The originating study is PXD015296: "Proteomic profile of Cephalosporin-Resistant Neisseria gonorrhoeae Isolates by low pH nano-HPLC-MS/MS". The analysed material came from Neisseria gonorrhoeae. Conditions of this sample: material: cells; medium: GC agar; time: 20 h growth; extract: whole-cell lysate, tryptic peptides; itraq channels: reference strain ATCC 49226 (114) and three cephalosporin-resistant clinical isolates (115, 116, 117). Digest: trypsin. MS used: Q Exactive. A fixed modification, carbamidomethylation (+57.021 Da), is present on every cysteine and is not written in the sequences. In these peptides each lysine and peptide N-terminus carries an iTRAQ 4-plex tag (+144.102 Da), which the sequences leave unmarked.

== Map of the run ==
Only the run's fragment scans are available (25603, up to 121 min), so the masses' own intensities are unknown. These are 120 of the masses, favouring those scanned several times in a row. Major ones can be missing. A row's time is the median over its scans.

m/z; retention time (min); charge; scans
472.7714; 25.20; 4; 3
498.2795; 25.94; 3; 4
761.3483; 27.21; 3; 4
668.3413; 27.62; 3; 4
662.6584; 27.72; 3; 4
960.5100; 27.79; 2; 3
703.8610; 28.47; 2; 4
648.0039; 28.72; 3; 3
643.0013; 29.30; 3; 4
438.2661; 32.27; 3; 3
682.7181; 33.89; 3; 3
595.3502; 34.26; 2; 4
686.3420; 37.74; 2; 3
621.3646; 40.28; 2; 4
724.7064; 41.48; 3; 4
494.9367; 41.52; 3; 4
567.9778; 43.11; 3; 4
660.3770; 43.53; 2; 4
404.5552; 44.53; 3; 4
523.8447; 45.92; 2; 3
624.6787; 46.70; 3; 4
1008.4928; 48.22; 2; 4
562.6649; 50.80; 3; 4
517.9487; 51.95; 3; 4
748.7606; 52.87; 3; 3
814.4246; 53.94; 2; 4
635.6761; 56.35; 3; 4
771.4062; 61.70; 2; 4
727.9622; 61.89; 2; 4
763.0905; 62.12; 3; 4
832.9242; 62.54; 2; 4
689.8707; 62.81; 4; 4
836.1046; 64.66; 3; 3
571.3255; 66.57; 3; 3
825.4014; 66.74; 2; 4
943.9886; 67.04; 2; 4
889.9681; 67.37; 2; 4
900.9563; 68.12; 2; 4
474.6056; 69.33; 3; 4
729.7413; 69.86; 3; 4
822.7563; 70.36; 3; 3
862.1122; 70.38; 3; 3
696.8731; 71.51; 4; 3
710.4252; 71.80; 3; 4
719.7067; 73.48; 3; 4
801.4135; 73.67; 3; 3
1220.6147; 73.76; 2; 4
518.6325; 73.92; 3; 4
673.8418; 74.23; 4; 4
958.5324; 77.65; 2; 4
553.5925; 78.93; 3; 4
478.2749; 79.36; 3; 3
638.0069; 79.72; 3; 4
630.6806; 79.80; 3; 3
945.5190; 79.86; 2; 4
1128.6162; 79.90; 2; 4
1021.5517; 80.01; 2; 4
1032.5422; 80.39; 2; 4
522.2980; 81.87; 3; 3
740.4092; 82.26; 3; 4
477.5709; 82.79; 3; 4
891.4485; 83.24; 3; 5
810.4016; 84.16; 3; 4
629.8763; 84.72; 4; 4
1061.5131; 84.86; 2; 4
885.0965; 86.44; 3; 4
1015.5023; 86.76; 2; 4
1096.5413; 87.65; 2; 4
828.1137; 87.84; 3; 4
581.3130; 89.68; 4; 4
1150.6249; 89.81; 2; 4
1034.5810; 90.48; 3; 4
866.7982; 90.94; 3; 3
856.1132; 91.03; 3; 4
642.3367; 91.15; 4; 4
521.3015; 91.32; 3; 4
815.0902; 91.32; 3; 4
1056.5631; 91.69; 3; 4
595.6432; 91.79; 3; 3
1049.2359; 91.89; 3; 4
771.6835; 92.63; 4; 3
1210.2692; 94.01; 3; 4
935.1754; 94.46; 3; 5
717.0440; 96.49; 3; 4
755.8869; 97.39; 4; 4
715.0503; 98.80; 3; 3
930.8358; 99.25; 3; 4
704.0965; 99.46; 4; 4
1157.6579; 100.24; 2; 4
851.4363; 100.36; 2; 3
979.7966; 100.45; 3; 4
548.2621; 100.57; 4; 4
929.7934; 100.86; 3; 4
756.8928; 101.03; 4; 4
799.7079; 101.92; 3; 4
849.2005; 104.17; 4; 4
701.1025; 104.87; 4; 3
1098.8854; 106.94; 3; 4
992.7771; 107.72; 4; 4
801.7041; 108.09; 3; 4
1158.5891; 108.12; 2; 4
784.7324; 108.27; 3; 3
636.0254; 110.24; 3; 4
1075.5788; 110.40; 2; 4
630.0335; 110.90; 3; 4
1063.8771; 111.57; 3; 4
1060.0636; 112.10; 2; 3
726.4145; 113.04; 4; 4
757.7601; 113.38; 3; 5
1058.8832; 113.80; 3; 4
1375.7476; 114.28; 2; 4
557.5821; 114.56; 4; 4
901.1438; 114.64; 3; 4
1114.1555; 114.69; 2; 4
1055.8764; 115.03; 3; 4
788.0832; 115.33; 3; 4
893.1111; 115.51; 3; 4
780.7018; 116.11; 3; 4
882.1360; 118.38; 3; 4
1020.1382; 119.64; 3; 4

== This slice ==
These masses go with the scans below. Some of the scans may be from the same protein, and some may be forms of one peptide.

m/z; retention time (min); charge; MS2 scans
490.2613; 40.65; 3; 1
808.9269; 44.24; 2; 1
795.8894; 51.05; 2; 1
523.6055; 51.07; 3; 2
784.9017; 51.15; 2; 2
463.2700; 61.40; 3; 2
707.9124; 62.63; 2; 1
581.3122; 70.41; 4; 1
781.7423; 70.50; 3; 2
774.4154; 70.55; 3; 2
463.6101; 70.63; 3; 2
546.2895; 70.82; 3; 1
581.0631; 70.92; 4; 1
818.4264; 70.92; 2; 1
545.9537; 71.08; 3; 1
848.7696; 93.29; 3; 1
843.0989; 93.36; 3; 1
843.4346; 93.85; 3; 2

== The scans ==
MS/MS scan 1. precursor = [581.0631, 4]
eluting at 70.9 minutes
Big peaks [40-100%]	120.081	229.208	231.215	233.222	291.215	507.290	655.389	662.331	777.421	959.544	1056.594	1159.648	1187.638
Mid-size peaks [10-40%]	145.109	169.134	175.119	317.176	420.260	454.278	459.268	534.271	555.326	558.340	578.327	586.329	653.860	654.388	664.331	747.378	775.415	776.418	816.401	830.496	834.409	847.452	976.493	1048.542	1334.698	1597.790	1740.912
Interpretation: NDALKEPMFFGQPVNVAR
Conf.: almost certain
Other possibilities: none
Protein: ribonucleoside-diphosphate reductase (nrdB, A0AB74EEW0)
Peak identities:
  120.081 imm F
  145.109 whole tag
  175.119 y1
  459.268 y4
  558.340 y5
  655.389 y6
  830.496 b5
  959.544 b6
  1056.594 b7
  1159.648 a8
  1187.638 b8
  1334.698 b9
Apparently also in the isolation window: EM(ox)LQLAEALASEK (3+), giving y1 291.215, y2 420.260, y3 507.290, b3 534.271, y4 578.327, b4 662.331, b5 775.415

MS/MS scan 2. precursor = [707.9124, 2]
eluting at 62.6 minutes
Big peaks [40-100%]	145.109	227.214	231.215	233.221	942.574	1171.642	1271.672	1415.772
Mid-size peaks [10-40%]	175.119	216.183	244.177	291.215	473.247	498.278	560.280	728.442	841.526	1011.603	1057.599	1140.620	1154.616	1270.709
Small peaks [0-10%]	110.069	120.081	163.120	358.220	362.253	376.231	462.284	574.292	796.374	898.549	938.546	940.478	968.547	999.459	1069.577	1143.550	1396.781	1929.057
Interpretation: VNN(deam)TIGQALLAR
Conf.: almost certain
Other possibilities: none
Protein: Tryptophan synthase beta chain (trpB, Q84GJ9)
Peak identities:
  145.109 whole tag
  175.119 y1
  216.183 a1
  244.177 b1
  358.220 b2
  473.247 b3
  574.292 b4
  728.442 y7
  841.526 y8
  942.574 y9
  1057.599 y10
  1154.616 y11-NH3
  1171.642 y11

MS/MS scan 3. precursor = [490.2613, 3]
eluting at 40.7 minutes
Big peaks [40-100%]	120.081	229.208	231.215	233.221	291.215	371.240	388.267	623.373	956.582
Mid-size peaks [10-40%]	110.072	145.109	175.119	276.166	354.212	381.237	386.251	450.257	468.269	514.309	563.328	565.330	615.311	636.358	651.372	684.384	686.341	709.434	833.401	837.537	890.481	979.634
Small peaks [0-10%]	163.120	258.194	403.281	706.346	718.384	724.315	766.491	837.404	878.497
Interpretation: HVSPAFAEDPVR
Conf.: almost certain
Other possibilities: none
Protein: Multifunctional CCA protein (cca, Q5F8K9)
Peak identities:
  110.072 imm H
  120.081 imm F
  145.109 whole tag
  175.119 y1
  354.212 y3-NH3
  371.240 y3
  381.237 b2
  450.257 b3-H2O
  468.269 b3
  615.311 y5
  636.358 b5
  686.341 y6

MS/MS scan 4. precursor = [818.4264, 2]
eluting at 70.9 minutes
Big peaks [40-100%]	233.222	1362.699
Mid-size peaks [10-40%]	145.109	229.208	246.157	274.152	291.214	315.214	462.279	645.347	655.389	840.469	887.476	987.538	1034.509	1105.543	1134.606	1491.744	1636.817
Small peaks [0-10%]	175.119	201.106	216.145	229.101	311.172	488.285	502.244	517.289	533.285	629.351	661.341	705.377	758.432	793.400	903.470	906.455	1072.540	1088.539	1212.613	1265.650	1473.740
Relative to scan 1, the neutral mass is about 685.39 Da lighter. The peaks in common include scan 1's y1 and y6. Shifted by that mass: scan 1's b6 to 274.152 (b1 here), b8 to 502.244 (b3 here).
Interpretation: EPMFFGQPVNVAR
Conf.: almost certain
Other possibilities: none
Protein: ribonucleoside-diphosphate reductase (nrdB, A0AB74EEW0)
Peak identities:
  145.109 whole tag
  175.119 y1
  201.106 internal-PM-CO
  229.101 internal-PM
  246.157 y2
  274.152 b1
  311.172 internal-PVN
  502.244 b3
  655.389 y6
  840.469 y8
  987.538 y9
  1134.606 y10
  1265.650 y11
  1362.699 y12

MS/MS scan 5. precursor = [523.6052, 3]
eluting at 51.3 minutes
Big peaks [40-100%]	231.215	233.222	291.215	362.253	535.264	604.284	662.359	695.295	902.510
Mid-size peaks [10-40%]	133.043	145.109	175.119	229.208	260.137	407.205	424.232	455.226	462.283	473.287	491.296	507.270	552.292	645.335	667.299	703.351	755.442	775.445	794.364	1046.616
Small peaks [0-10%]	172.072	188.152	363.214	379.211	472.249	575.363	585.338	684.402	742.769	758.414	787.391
Interpretation: DFQCVIGNEAK
Conf.: almost certain
Other possibilities: none
Protein: Tryptophan synthase beta chain (trpB, Q84GJ9)
Peak identities:
  133.043 imm C(cam)
  145.109 whole tag
  172.072 internal-GN
  260.137 b1
  291.215 y1
  362.253 y2
  379.211 a2
  407.205 b2
  473.287 y3-H2O
  491.296 y3
  507.270 a3
  535.264 b3
  645.335 y5-NH3
  662.359 y5
  667.299 a4
  695.295 b4
  758.414 y6-NH3
  775.445 y6
  794.364 b5
Apparently also in the isolation window: FAVLPAER (2+), giving y1 175.119, b2 363.214, b3 462.283, y4 472.249, y5 585.338, y6 684.402, y7 755.442

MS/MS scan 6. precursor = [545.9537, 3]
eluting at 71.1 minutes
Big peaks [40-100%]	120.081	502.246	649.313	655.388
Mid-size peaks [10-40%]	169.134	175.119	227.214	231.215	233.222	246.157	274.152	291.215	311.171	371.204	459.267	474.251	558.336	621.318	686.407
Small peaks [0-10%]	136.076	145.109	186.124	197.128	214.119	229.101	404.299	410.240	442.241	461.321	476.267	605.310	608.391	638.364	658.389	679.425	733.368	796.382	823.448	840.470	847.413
The same neutral mass as scan 4, at another charge and at about the same time. The peaks in common include scan 4's b1, b3, y1, y2, y6 and y8.
Interpretation: EPMFFGQPVNVAR
Conf.: almost certain
Other possibilities: none
Protein: ribonucleoside-diphosphate reductase (nrdB, A0AB74EEW0)
Peak identities:
  120.081 imm F
  145.109 whole tag
  169.134 internal-PV-CO
  175.119 y1
  186.124 internal-VN-CO
  197.128 internal-PV
  214.119 internal-VN
  229.101 internal-PM
  246.157 y2
  274.152 b1
  311.171 internal-PVN
  371.204 b2
  410.240 internal-PVNV
  442.241 y4-NH3
  459.267 y4
  474.251 a3
  502.246 b3
  558.336 y5
  621.318 a4
  638.364 y6-NH3
  649.313 b4
  655.388 y6
  796.382 b5
  823.448 y8-NH3
  840.470 y8

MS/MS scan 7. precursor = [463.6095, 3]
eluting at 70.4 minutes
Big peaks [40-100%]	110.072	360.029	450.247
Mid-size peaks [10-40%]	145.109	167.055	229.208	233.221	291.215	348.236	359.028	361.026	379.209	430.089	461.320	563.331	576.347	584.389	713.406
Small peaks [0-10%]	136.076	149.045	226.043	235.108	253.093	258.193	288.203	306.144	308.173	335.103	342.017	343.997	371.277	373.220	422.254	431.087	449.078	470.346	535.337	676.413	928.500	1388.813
Interpretation: YAALLHDLGK
Conf.: almost certain
Other possibilities: none
Protein: Multifunctional CCA protein (cca, Q5F8K9)
Peak identities:
  110.072 imm H
  136.076 imm Y
  145.109 whole tag
  253.093 internal-HD
  291.215 y1
  308.173 b1
  348.236 y2
  379.209 b2
  422.254 a3
  450.247 b3
  461.320 y3
  535.337 a4
  563.331 b4
  576.347 y4
  676.413 b5
  713.406 y5
  928.500 b7
  1388.813 p

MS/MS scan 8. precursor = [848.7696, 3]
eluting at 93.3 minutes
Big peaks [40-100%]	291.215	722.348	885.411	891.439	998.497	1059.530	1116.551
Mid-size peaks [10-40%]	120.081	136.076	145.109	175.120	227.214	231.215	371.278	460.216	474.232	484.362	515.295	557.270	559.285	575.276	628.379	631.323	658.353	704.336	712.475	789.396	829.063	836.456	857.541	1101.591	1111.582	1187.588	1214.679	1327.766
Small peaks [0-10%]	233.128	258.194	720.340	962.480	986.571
Interpretation: VDDTFYIIGTAAGP(ox)APYPEMVR selected as M+1
Conf.: highly likely
Other possibilities: none
Protein: Tryptophan synthase beta chain (trpB, Q84GJ9)
Peak identities:
  120.081 imm F
  136.076 imm Y
  145.109 whole tag
  175.120 y1
  474.232 b3
  557.270 b4-H2O
  575.276 b4
  631.323 y5
  704.336 b5-H2O
  722.348 b5
  885.411 b6
  891.439 y7
  962.480 y8
  998.497 b7
  1111.582 b8

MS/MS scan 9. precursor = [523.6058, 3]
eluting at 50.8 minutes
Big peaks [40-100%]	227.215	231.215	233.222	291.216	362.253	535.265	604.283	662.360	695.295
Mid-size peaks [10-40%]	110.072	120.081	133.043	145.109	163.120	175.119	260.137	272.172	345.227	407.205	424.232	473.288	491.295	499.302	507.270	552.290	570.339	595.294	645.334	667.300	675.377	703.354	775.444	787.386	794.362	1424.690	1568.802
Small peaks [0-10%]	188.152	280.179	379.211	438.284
The same precursor as scan 5. The peaks in common include scan 5's b3, b4, b5, y1, y2, y3, y5 and y6.
Interpretation: DFQCVIGNEAK
Conf.: almost certain
Other possibilities: none
Protein: Tryptophan synthase beta chain (trpB, Q84GJ9)
Peak identities:
  120.081 imm F
  133.043 imm C(cam)
  145.109 whole tag
  260.137 b1
  291.216 y1
  345.227 y2-NH3
  362.253 y2
  379.211 a2
  407.205 b2
  473.288 y3-H2O
  491.295 y3
  507.270 a3
  535.265 b3
  645.334 y5-NH3
  662.360 y5
  667.300 a4
  695.295 b4
  775.444 y6
  794.362 b5
  1568.802 p

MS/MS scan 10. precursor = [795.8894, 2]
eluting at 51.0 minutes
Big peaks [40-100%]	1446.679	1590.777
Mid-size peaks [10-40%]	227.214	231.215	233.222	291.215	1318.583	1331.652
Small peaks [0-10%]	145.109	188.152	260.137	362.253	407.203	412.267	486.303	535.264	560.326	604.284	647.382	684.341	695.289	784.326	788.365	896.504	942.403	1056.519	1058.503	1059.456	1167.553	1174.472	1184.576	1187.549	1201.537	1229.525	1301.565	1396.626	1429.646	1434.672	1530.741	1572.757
Compared with scan 9, the neutral mass is about 21.97 Da heavier. The peaks in common include that scan's b1, b2, b3, b4, y1 and y2. Moved by the same mass: that scan's y5 to 684.341.
Interpretation: DFQCVIGNEAK plus a sodium ion in place of a proton (+21.982 Da), site not determined
Conf.: highly likely
Other possibilities: none
Protein: Tryptophan synthase beta chain (trpB, Q84GJ9)
Peak identities:
  145.109 whole tag
  260.137 b1
  291.215 y1
  362.253 y2
  407.203 b2
  535.264 b3
  684.341 y5
  695.289 b4
  896.504 y7
  1056.519 y8
  1167.553 y9-NH3
  1184.576 y9
  1201.537 a9
  1229.525 b9
  1331.652 y10
  1590.777 p

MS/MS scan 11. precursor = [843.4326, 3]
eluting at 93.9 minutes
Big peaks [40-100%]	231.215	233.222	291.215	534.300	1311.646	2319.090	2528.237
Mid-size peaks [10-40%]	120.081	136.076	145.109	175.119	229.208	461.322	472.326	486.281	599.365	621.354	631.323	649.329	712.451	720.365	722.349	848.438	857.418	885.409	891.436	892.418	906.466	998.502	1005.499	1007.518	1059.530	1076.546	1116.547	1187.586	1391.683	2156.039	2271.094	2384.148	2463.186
Interpretation: VDDTFYIIGTAAGPAPYPEMVR selected as M+1
Conf.: highly likely
Other possibilities: none
Protein: Tryptophan synthase beta chain (trpB, Q84GJ9)
Peak identities:
  120.081 imm F
  136.076 imm Y
  145.109 whole tag
  175.119 y1
  631.323 y5
  722.349 b5
  857.418 a6
  885.409 b6
  891.436 y7
  998.502 b7
  1059.530 y9
  1116.547 y10
  1187.586 y11

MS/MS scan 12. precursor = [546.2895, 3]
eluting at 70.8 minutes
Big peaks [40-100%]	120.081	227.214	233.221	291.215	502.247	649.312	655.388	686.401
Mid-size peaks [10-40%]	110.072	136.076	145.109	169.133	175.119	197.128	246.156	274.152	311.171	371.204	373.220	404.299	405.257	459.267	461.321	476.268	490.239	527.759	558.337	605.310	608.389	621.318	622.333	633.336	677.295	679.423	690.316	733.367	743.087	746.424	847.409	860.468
Interpretation: EPMFFGQPVNVAR selected as M+1
Conf.: almost certain
Other possibilities: none
Protein: ribonucleoside-diphosphate reductase (nrdB, A0AB74EEW0)
Peak identities:
  120.081 imm F
  145.109 whole tag
  175.119 y1
  246.156 y2
  274.152 b1
  311.171 internal-PVN
  371.204 b2
  459.267 y4
  502.247 b3
  558.337 y5
  621.318 a4
  649.312 b4
  655.388 y6

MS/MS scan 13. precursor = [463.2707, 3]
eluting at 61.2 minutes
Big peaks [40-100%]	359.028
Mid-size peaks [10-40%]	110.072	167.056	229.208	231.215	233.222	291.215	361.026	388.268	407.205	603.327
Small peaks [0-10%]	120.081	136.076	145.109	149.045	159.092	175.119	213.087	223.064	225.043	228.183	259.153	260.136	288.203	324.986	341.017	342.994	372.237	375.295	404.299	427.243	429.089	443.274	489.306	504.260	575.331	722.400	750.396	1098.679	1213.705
Interpretation: DFPVFLHPK
Conf.: almost certain
Other possibilities: none
Protein: Multifunctional CCA protein (cca, Q5F8K9)
Peak identities:
  110.072 imm H
  120.081 imm F
  145.109 whole tag
  260.136 b1
  291.215 y1
  388.268 y2
  407.205 b2
  504.260 b3
  575.331 a4
  603.327 b4
  722.400 a5
  750.396 b5

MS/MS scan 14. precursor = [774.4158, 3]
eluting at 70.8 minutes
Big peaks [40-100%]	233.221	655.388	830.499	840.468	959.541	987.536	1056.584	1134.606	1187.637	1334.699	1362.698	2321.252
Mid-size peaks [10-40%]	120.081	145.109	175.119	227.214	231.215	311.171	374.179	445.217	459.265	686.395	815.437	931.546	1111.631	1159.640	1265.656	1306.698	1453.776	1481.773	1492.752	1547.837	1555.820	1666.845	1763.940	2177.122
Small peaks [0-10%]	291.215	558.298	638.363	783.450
Same neutral mass as scan 1, at another charge and at about the same time. The peaks in common include scan 1's b5, b6, b7, b8, b9, y1, y4 and y6.
Interpretation: NDALKEPMFFGQPVNVAR
Conf.: almost certain
Other possibilities: none
Protein: ribonucleoside-diphosphate reductase (nrdB, A0AB74EEW0)
Peak identities:
  120.081 imm F
  145.109 whole tag
  175.119 y1
  311.171 internal-PVN
  374.179 b2
  445.217 b3
  459.265 y4
  558.298 b4
  638.363 y6-NH3
  655.388 y6
  783.450 y7
  830.499 b5
  840.468 y8
  931.546 a6
  959.541 b6
  987.536 y9
  1056.584 b7
  1134.606 y10
  1159.640 a8
  1187.637 b8
  1265.656 y11
  1306.698 a9
  1334.699 b9
  1362.698 y12
  1453.776 a10
  1481.773 b10
  1666.845 b12
  1763.940 y14

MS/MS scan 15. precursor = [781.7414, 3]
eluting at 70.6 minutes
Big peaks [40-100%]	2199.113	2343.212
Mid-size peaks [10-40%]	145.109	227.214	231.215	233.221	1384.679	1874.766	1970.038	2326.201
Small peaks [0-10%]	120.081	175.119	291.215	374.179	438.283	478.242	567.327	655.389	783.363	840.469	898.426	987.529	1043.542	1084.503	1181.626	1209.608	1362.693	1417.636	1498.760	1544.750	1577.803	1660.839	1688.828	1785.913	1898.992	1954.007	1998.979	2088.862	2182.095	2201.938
Against scan 14, this peptide measures about 21.98 Da heavier. The peaks in common include that scan's b2, y1, y6, y8, y9 and y12. Moved by the same mass: scan 14's b8 to 1209.608, b12 to 1688.828.
Interpretation: NDALKEPMFFGQPVNVAR and a sodium ion in place of a proton (+21.982 Da), position not fixed by the fragments
Conf.: highly likely
Other possibilities: none
Protein: ribonucleoside-diphosphate reductase (nrdB, A0AB74EEW0)
Peak identities:
  120.081 imm F
  145.109 whole tag
  175.119 y1
  374.179 b2
  655.389 y6
  840.469 y8
  987.529 y9
  1209.608 b8
  1362.693 y12
  1660.839 a12
  1688.828 b12
  1785.913 b13
  1898.992 y15
  1970.038 y16
  1998.979 b15
  2343.212 p

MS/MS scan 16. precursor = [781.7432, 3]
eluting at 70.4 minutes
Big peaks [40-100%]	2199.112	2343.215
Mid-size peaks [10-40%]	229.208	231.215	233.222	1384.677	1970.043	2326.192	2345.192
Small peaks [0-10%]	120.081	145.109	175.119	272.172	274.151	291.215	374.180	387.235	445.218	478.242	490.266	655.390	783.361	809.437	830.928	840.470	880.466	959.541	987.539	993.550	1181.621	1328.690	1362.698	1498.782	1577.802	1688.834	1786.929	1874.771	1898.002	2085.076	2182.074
Interpretation: NDALKEPMFFGQPVNVAR with a sodium ion in place of a proton (+21.982 Da) (unlocalised)
Conf.: about even
Other possibilities: none
Protein: ribonucleoside-diphosphate reductase (nrdB, A0AB74EEW0), if the peptide is right
Peak identities:
  120.081 imm F
  145.109 whole tag
  175.119 y1
  374.180 b2
  445.218 b3
  655.390 y6
  840.470 y8
  987.539 y9
  1362.698 y12
  1688.834 b12
  1970.043 y16
  2085.076 y17
  2343.215 p

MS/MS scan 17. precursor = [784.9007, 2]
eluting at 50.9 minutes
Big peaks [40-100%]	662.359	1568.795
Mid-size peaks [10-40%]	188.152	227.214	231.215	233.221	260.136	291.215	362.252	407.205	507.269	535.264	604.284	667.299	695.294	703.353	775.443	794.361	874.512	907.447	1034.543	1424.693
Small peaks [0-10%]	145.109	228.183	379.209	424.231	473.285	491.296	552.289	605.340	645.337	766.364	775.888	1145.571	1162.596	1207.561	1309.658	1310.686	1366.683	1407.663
Same neutral mass as scan 5, in a different charge state and at about the same time. Recurring here: scan 5's b3, b4, b5, y1, y2, y3, y5 and y6.
Interpretation: DFQCVIGNEAK
Conf.: almost certain
Other possibilities: none
Protein: Tryptophan synthase beta chain (trpB, Q84GJ9)
Peak identities:
  145.109 whole tag
  260.136 b1
  291.215 y1
  362.252 y2
  379.209 a2
  407.205 b2
  473.285 y3-H2O
  491.296 y3
  507.269 a3
  535.264 b3
  605.340 y4
  645.337 y5-NH3
  662.359 y5
  667.299 a4
  695.294 b4
  766.364 a5
  775.443 y6
  794.361 b5
  874.512 y7
  907.447 b6
  1034.543 y8
  1145.571 y9-NH3
  1162.596 y9
  1207.561 b9
  1309.658 y10
  1568.795 p

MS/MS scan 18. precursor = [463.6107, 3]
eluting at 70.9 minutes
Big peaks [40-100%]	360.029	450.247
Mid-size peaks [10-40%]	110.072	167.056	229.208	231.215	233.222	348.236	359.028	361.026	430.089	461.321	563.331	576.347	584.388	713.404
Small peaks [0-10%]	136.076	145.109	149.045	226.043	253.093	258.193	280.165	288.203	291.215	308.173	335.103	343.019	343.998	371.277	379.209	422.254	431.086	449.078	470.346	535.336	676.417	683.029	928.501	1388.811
The same precursor as scan 7. Shared peaks include scan 7's b4, b5, b7, y1, y2, y3, y4 and y5.
Interpretation: YAALLHDLGK
Conf.: almost certain
Other possibilities: none
Protein: Multifunctional CCA protein (cca, Q5F8K9)
Peak identities:
  110.072 imm H
  136.076 imm Y
  145.109 whole tag
  280.165 y4-NH3(2+)
  291.215 y1
  308.173 b1
  348.236 y2
  379.209 b2
  422.254 a3
  450.247 b3
  461.321 y3
  535.336 a4
  563.331 b4
  576.347 y4
  676.417 b5
  713.404 y5
  928.501 b7
  1388.811 p

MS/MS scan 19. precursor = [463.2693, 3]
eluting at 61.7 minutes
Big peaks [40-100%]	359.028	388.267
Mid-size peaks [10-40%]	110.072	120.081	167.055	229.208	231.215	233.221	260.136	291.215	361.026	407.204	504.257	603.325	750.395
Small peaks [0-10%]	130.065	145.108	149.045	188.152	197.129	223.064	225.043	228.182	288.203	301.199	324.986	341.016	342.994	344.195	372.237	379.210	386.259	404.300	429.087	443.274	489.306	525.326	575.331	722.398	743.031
Same precursor as scan 13. Recurring here: scan 13's b1, b2, b3, b4, b5, y1 and y2.
Interpretation: DFPVFLHPK
Conf.: almost certain
Other possibilities: none
Protein: Multifunctional CCA protein (cca, Q5F8K9)
Peak identities:
  110.072 imm H
  120.081 imm F
  145.108 whole tag
  197.129 internal-PV
  260.136 b1
  291.215 y1
  344.195 internal-FPV
  379.210 a2
  388.267 y2
  407.204 b2
  504.257 b3
  525.326 y3
  575.331 a4
  603.325 b4
  722.398 a5
  750.395 b5

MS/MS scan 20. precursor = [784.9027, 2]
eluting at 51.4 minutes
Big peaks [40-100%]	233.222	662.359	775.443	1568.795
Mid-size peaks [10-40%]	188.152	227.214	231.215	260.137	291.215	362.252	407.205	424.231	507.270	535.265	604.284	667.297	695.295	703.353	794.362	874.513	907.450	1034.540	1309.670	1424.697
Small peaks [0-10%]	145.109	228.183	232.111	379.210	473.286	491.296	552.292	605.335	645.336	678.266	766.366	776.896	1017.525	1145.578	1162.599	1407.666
Same neutral mass as scan 5, in a different charge state and at about the same time. Shared peaks include that scan's b3, b4, b5, y1, y2, y3, y5 and y6.
Interpretation: DFQCVIGNEAK
Conf.: almost certain
Other possibilities: none
Protein: Tryptophan synthase beta chain (trpB, Q84GJ9)
Peak identities:
  145.109 whole tag
  260.137 b1
  291.215 y1
  362.252 y2
  379.210 a2
  407.205 b2
  473.286 y3-H2O
  491.296 y3
  507.270 a3
  535.265 b3
  605.335 y4
  645.336 y5-NH3
  662.359 y5
  667.297 a4
  678.266 b4-NH3
  695.295 b4
  766.366 a5
  775.443 y6
  794.362 b5
  874.513 y7
  907.450 b6
  1017.525 y8-NH3
  1034.540 y8
  1145.578 y9-NH3
  1162.599 y9
  1309.670 y10
  1568.795 p

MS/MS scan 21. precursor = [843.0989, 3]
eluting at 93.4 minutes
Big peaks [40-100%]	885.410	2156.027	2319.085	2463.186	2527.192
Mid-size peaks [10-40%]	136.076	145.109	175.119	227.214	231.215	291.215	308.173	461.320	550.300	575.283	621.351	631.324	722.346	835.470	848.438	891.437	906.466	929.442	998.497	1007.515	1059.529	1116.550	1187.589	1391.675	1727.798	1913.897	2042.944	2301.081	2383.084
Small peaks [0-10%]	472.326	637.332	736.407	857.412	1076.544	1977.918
Interpretation: VDDTFYIIGTAAGPAPYPEMVR
Conf.: highly likely
Other possibilities: none
Protein: Tryptophan synthase beta chain (trpB, Q84GJ9)
Peak identities:
  136.076 imm Y
  145.109 whole tag
  175.119 y1
  575.283 b4
  631.324 y5
  722.346 b5
  857.412 a6
  885.410 b6
  891.437 y7
  998.497 b7
  1059.529 y9
  1116.550 y10
  1187.589 y11

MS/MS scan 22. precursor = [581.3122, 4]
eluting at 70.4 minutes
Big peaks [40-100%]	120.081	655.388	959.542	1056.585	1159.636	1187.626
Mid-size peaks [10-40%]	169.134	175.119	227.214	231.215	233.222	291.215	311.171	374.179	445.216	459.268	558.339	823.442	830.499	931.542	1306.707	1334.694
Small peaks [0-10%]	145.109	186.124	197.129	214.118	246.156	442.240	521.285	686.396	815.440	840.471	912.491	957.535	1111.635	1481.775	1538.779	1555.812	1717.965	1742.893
Interpretation: NDALKEPMFFGQPVNVAR selected as M+1
Conf.: almost certain
Other possibilities: none
Protein: ribonucleoside-diphosphate reductase (nrdB, A0AB74EEW0)
Peak identities:
  120.081 imm F
  145.109 whole tag
  169.134 internal-PV-CO
  175.119 y1
  186.124 internal-VN-CO
  197.129 internal-PV
  214.118 internal-VN
  246.156 y2
  311.171 internal-PVN
  374.179 b2
  442.240 y4-NH3
  445.216 b3
  459.268 y4
  558.339 y5
  655.388 y6
  823.442 y8-NH3
  830.499 b5
  840.471 y8
  931.542 a6
  959.542 b6
  1056.585 b7
  1159.636 a8
  1187.626 b8
  1306.707 a9
  1334.694 b9
  1481.775 b10
  1538.779 b11

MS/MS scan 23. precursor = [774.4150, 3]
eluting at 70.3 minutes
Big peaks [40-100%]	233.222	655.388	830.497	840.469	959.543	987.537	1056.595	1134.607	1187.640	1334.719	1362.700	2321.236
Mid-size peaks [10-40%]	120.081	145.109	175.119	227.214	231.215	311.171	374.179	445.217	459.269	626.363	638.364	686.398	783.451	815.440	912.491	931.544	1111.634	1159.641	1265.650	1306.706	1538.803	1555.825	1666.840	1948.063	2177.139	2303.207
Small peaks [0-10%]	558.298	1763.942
Same neutral mass as scan 1, at another charge. The peaks in common include scan 1's b5, b6, b7, b8, y1, y4 and y6.
Interpretation: NDALKEPMFFGQPVNVAR
Conf.: almost certain
Other possibilities: none
Protein: ribonucleoside-diphosphate reductase (nrdB, A0AB74EEW0)
Peak identities:
  120.081 imm F
  145.109 whole tag
  175.119 y1
  311.171 internal-PVN
  374.179 b2
  445.217 b3
  459.269 y4
  558.298 b4
  638.364 y6-NH3
  655.388 y6
  783.451 y7
  830.497 b5
  840.469 y8
  931.544 a6
  959.543 b6
  987.537 y9
  1056.595 b7
  1134.607 y10
  1159.641 a8
  1187.640 b8
  1265.650 y11
  1362.700 y12
  1538.803 b11
  1666.840 b12
  1763.942 y14
  1948.063 y16
  2321.236 p

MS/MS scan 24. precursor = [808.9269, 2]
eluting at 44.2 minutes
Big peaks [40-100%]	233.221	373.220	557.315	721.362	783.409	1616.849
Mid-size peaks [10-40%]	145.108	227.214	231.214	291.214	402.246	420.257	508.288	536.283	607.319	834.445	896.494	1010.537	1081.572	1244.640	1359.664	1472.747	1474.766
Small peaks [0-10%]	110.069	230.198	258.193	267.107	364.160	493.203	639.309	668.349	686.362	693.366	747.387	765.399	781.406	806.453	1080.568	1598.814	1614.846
Interpretation: IDYANLPEHEK
Conf.: almost certain
Other possibilities: none
Protein: ribonucleoside-diphosphate reductase (nrdB, A0AB74EEW0)
Peak identities:
  110.069 imm H
  145.108 whole tag
  230.198 a1
  258.193 b1
  267.107 internal-EH
  291.214 y1
  364.160 internal-PEH
  373.220 b2
  402.246 y2-H2O
  420.257 y2
  493.203 internal-PEHE
  508.288 a3
  536.283 b3
  557.315 y3
  607.319 b4
  668.349 y4-H2O
  686.362 y4
  693.366 a5
  721.362 b5
  765.399 y5-H2O
  783.409 y5
  806.453 a6
  834.445 b6
  896.494 y6
  1010.537 y7
  1081.572 y8
  1244.640 y9
  1359.664 y10
  1616.849 p

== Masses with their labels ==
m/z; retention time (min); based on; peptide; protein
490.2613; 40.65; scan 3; HVSPAFAEDPVR; cca
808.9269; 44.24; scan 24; IDYANLPEHEK; nrdB
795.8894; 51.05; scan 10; DFQCVIGNEAK with a sodium ion in place of a proton (+21.982 Da); the site is not settled; trpB
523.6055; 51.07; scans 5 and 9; DFQCVIGNEAK; trpB
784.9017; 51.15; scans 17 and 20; DFQCVIGNEAK; trpB
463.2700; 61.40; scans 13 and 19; DFPVFLHPK; cca
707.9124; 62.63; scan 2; VNN(deam)TIGQALLAR; trpB
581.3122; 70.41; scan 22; NDALKEPMFFGQPVNVAR selected as M+1; nrdB
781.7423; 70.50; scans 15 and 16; NDALKEPMFFGQPVNVAR with a sodium ion in place of a proton (+21.982 Da); the site is not settled; nrdB
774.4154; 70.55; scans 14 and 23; NDALKEPMFFGQPVNVAR; nrdB
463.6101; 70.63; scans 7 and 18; YAALLHDLGK; cca
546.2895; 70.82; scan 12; EPMFFGQPVNVAR selected as M+1; nrdB
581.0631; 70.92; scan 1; NDALKEPMFFGQPVNVAR; nrdB
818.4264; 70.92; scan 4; EPMFFGQPVNVAR; nrdB
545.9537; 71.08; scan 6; EPMFFGQPVNVAR; nrdB
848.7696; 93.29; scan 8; VDDTFYIIGTAAGP(ox)APYPEMVR selected as M+1; trpB
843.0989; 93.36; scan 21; VDDTFYIIGTAAGPAPYPEMVR; trpB
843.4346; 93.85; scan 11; VDDTFYIIGTAAGPAPYPEMVR selected as M+1; trpB

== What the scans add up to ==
- Scans 1, 4, 6, 12, 14, 15, 22, 23 and 24: 3 peptides of ribonucleoside-diphosphate reductase (nrdB, A0AB74EEW0). These scans cover residues 18-35 and 68-78 of its 384 residues. Scan 16 may belong here too.
- Scans 2, 5, 8, 9, 10, 11, 17, 20 and 21: 3 peptides of Tryptophan synthase beta chain (trpB, Q84GJ9). These scans cover residues 93-104 and 186-218 of its 400 residues.
- Scans 3, 7, 13, 18 and 19: 3 peptides of Multifunctional CCA protein (cca, Q5F8K9). These scans cover residues 45-53, 123-134 and 247-256 of its 410 residues.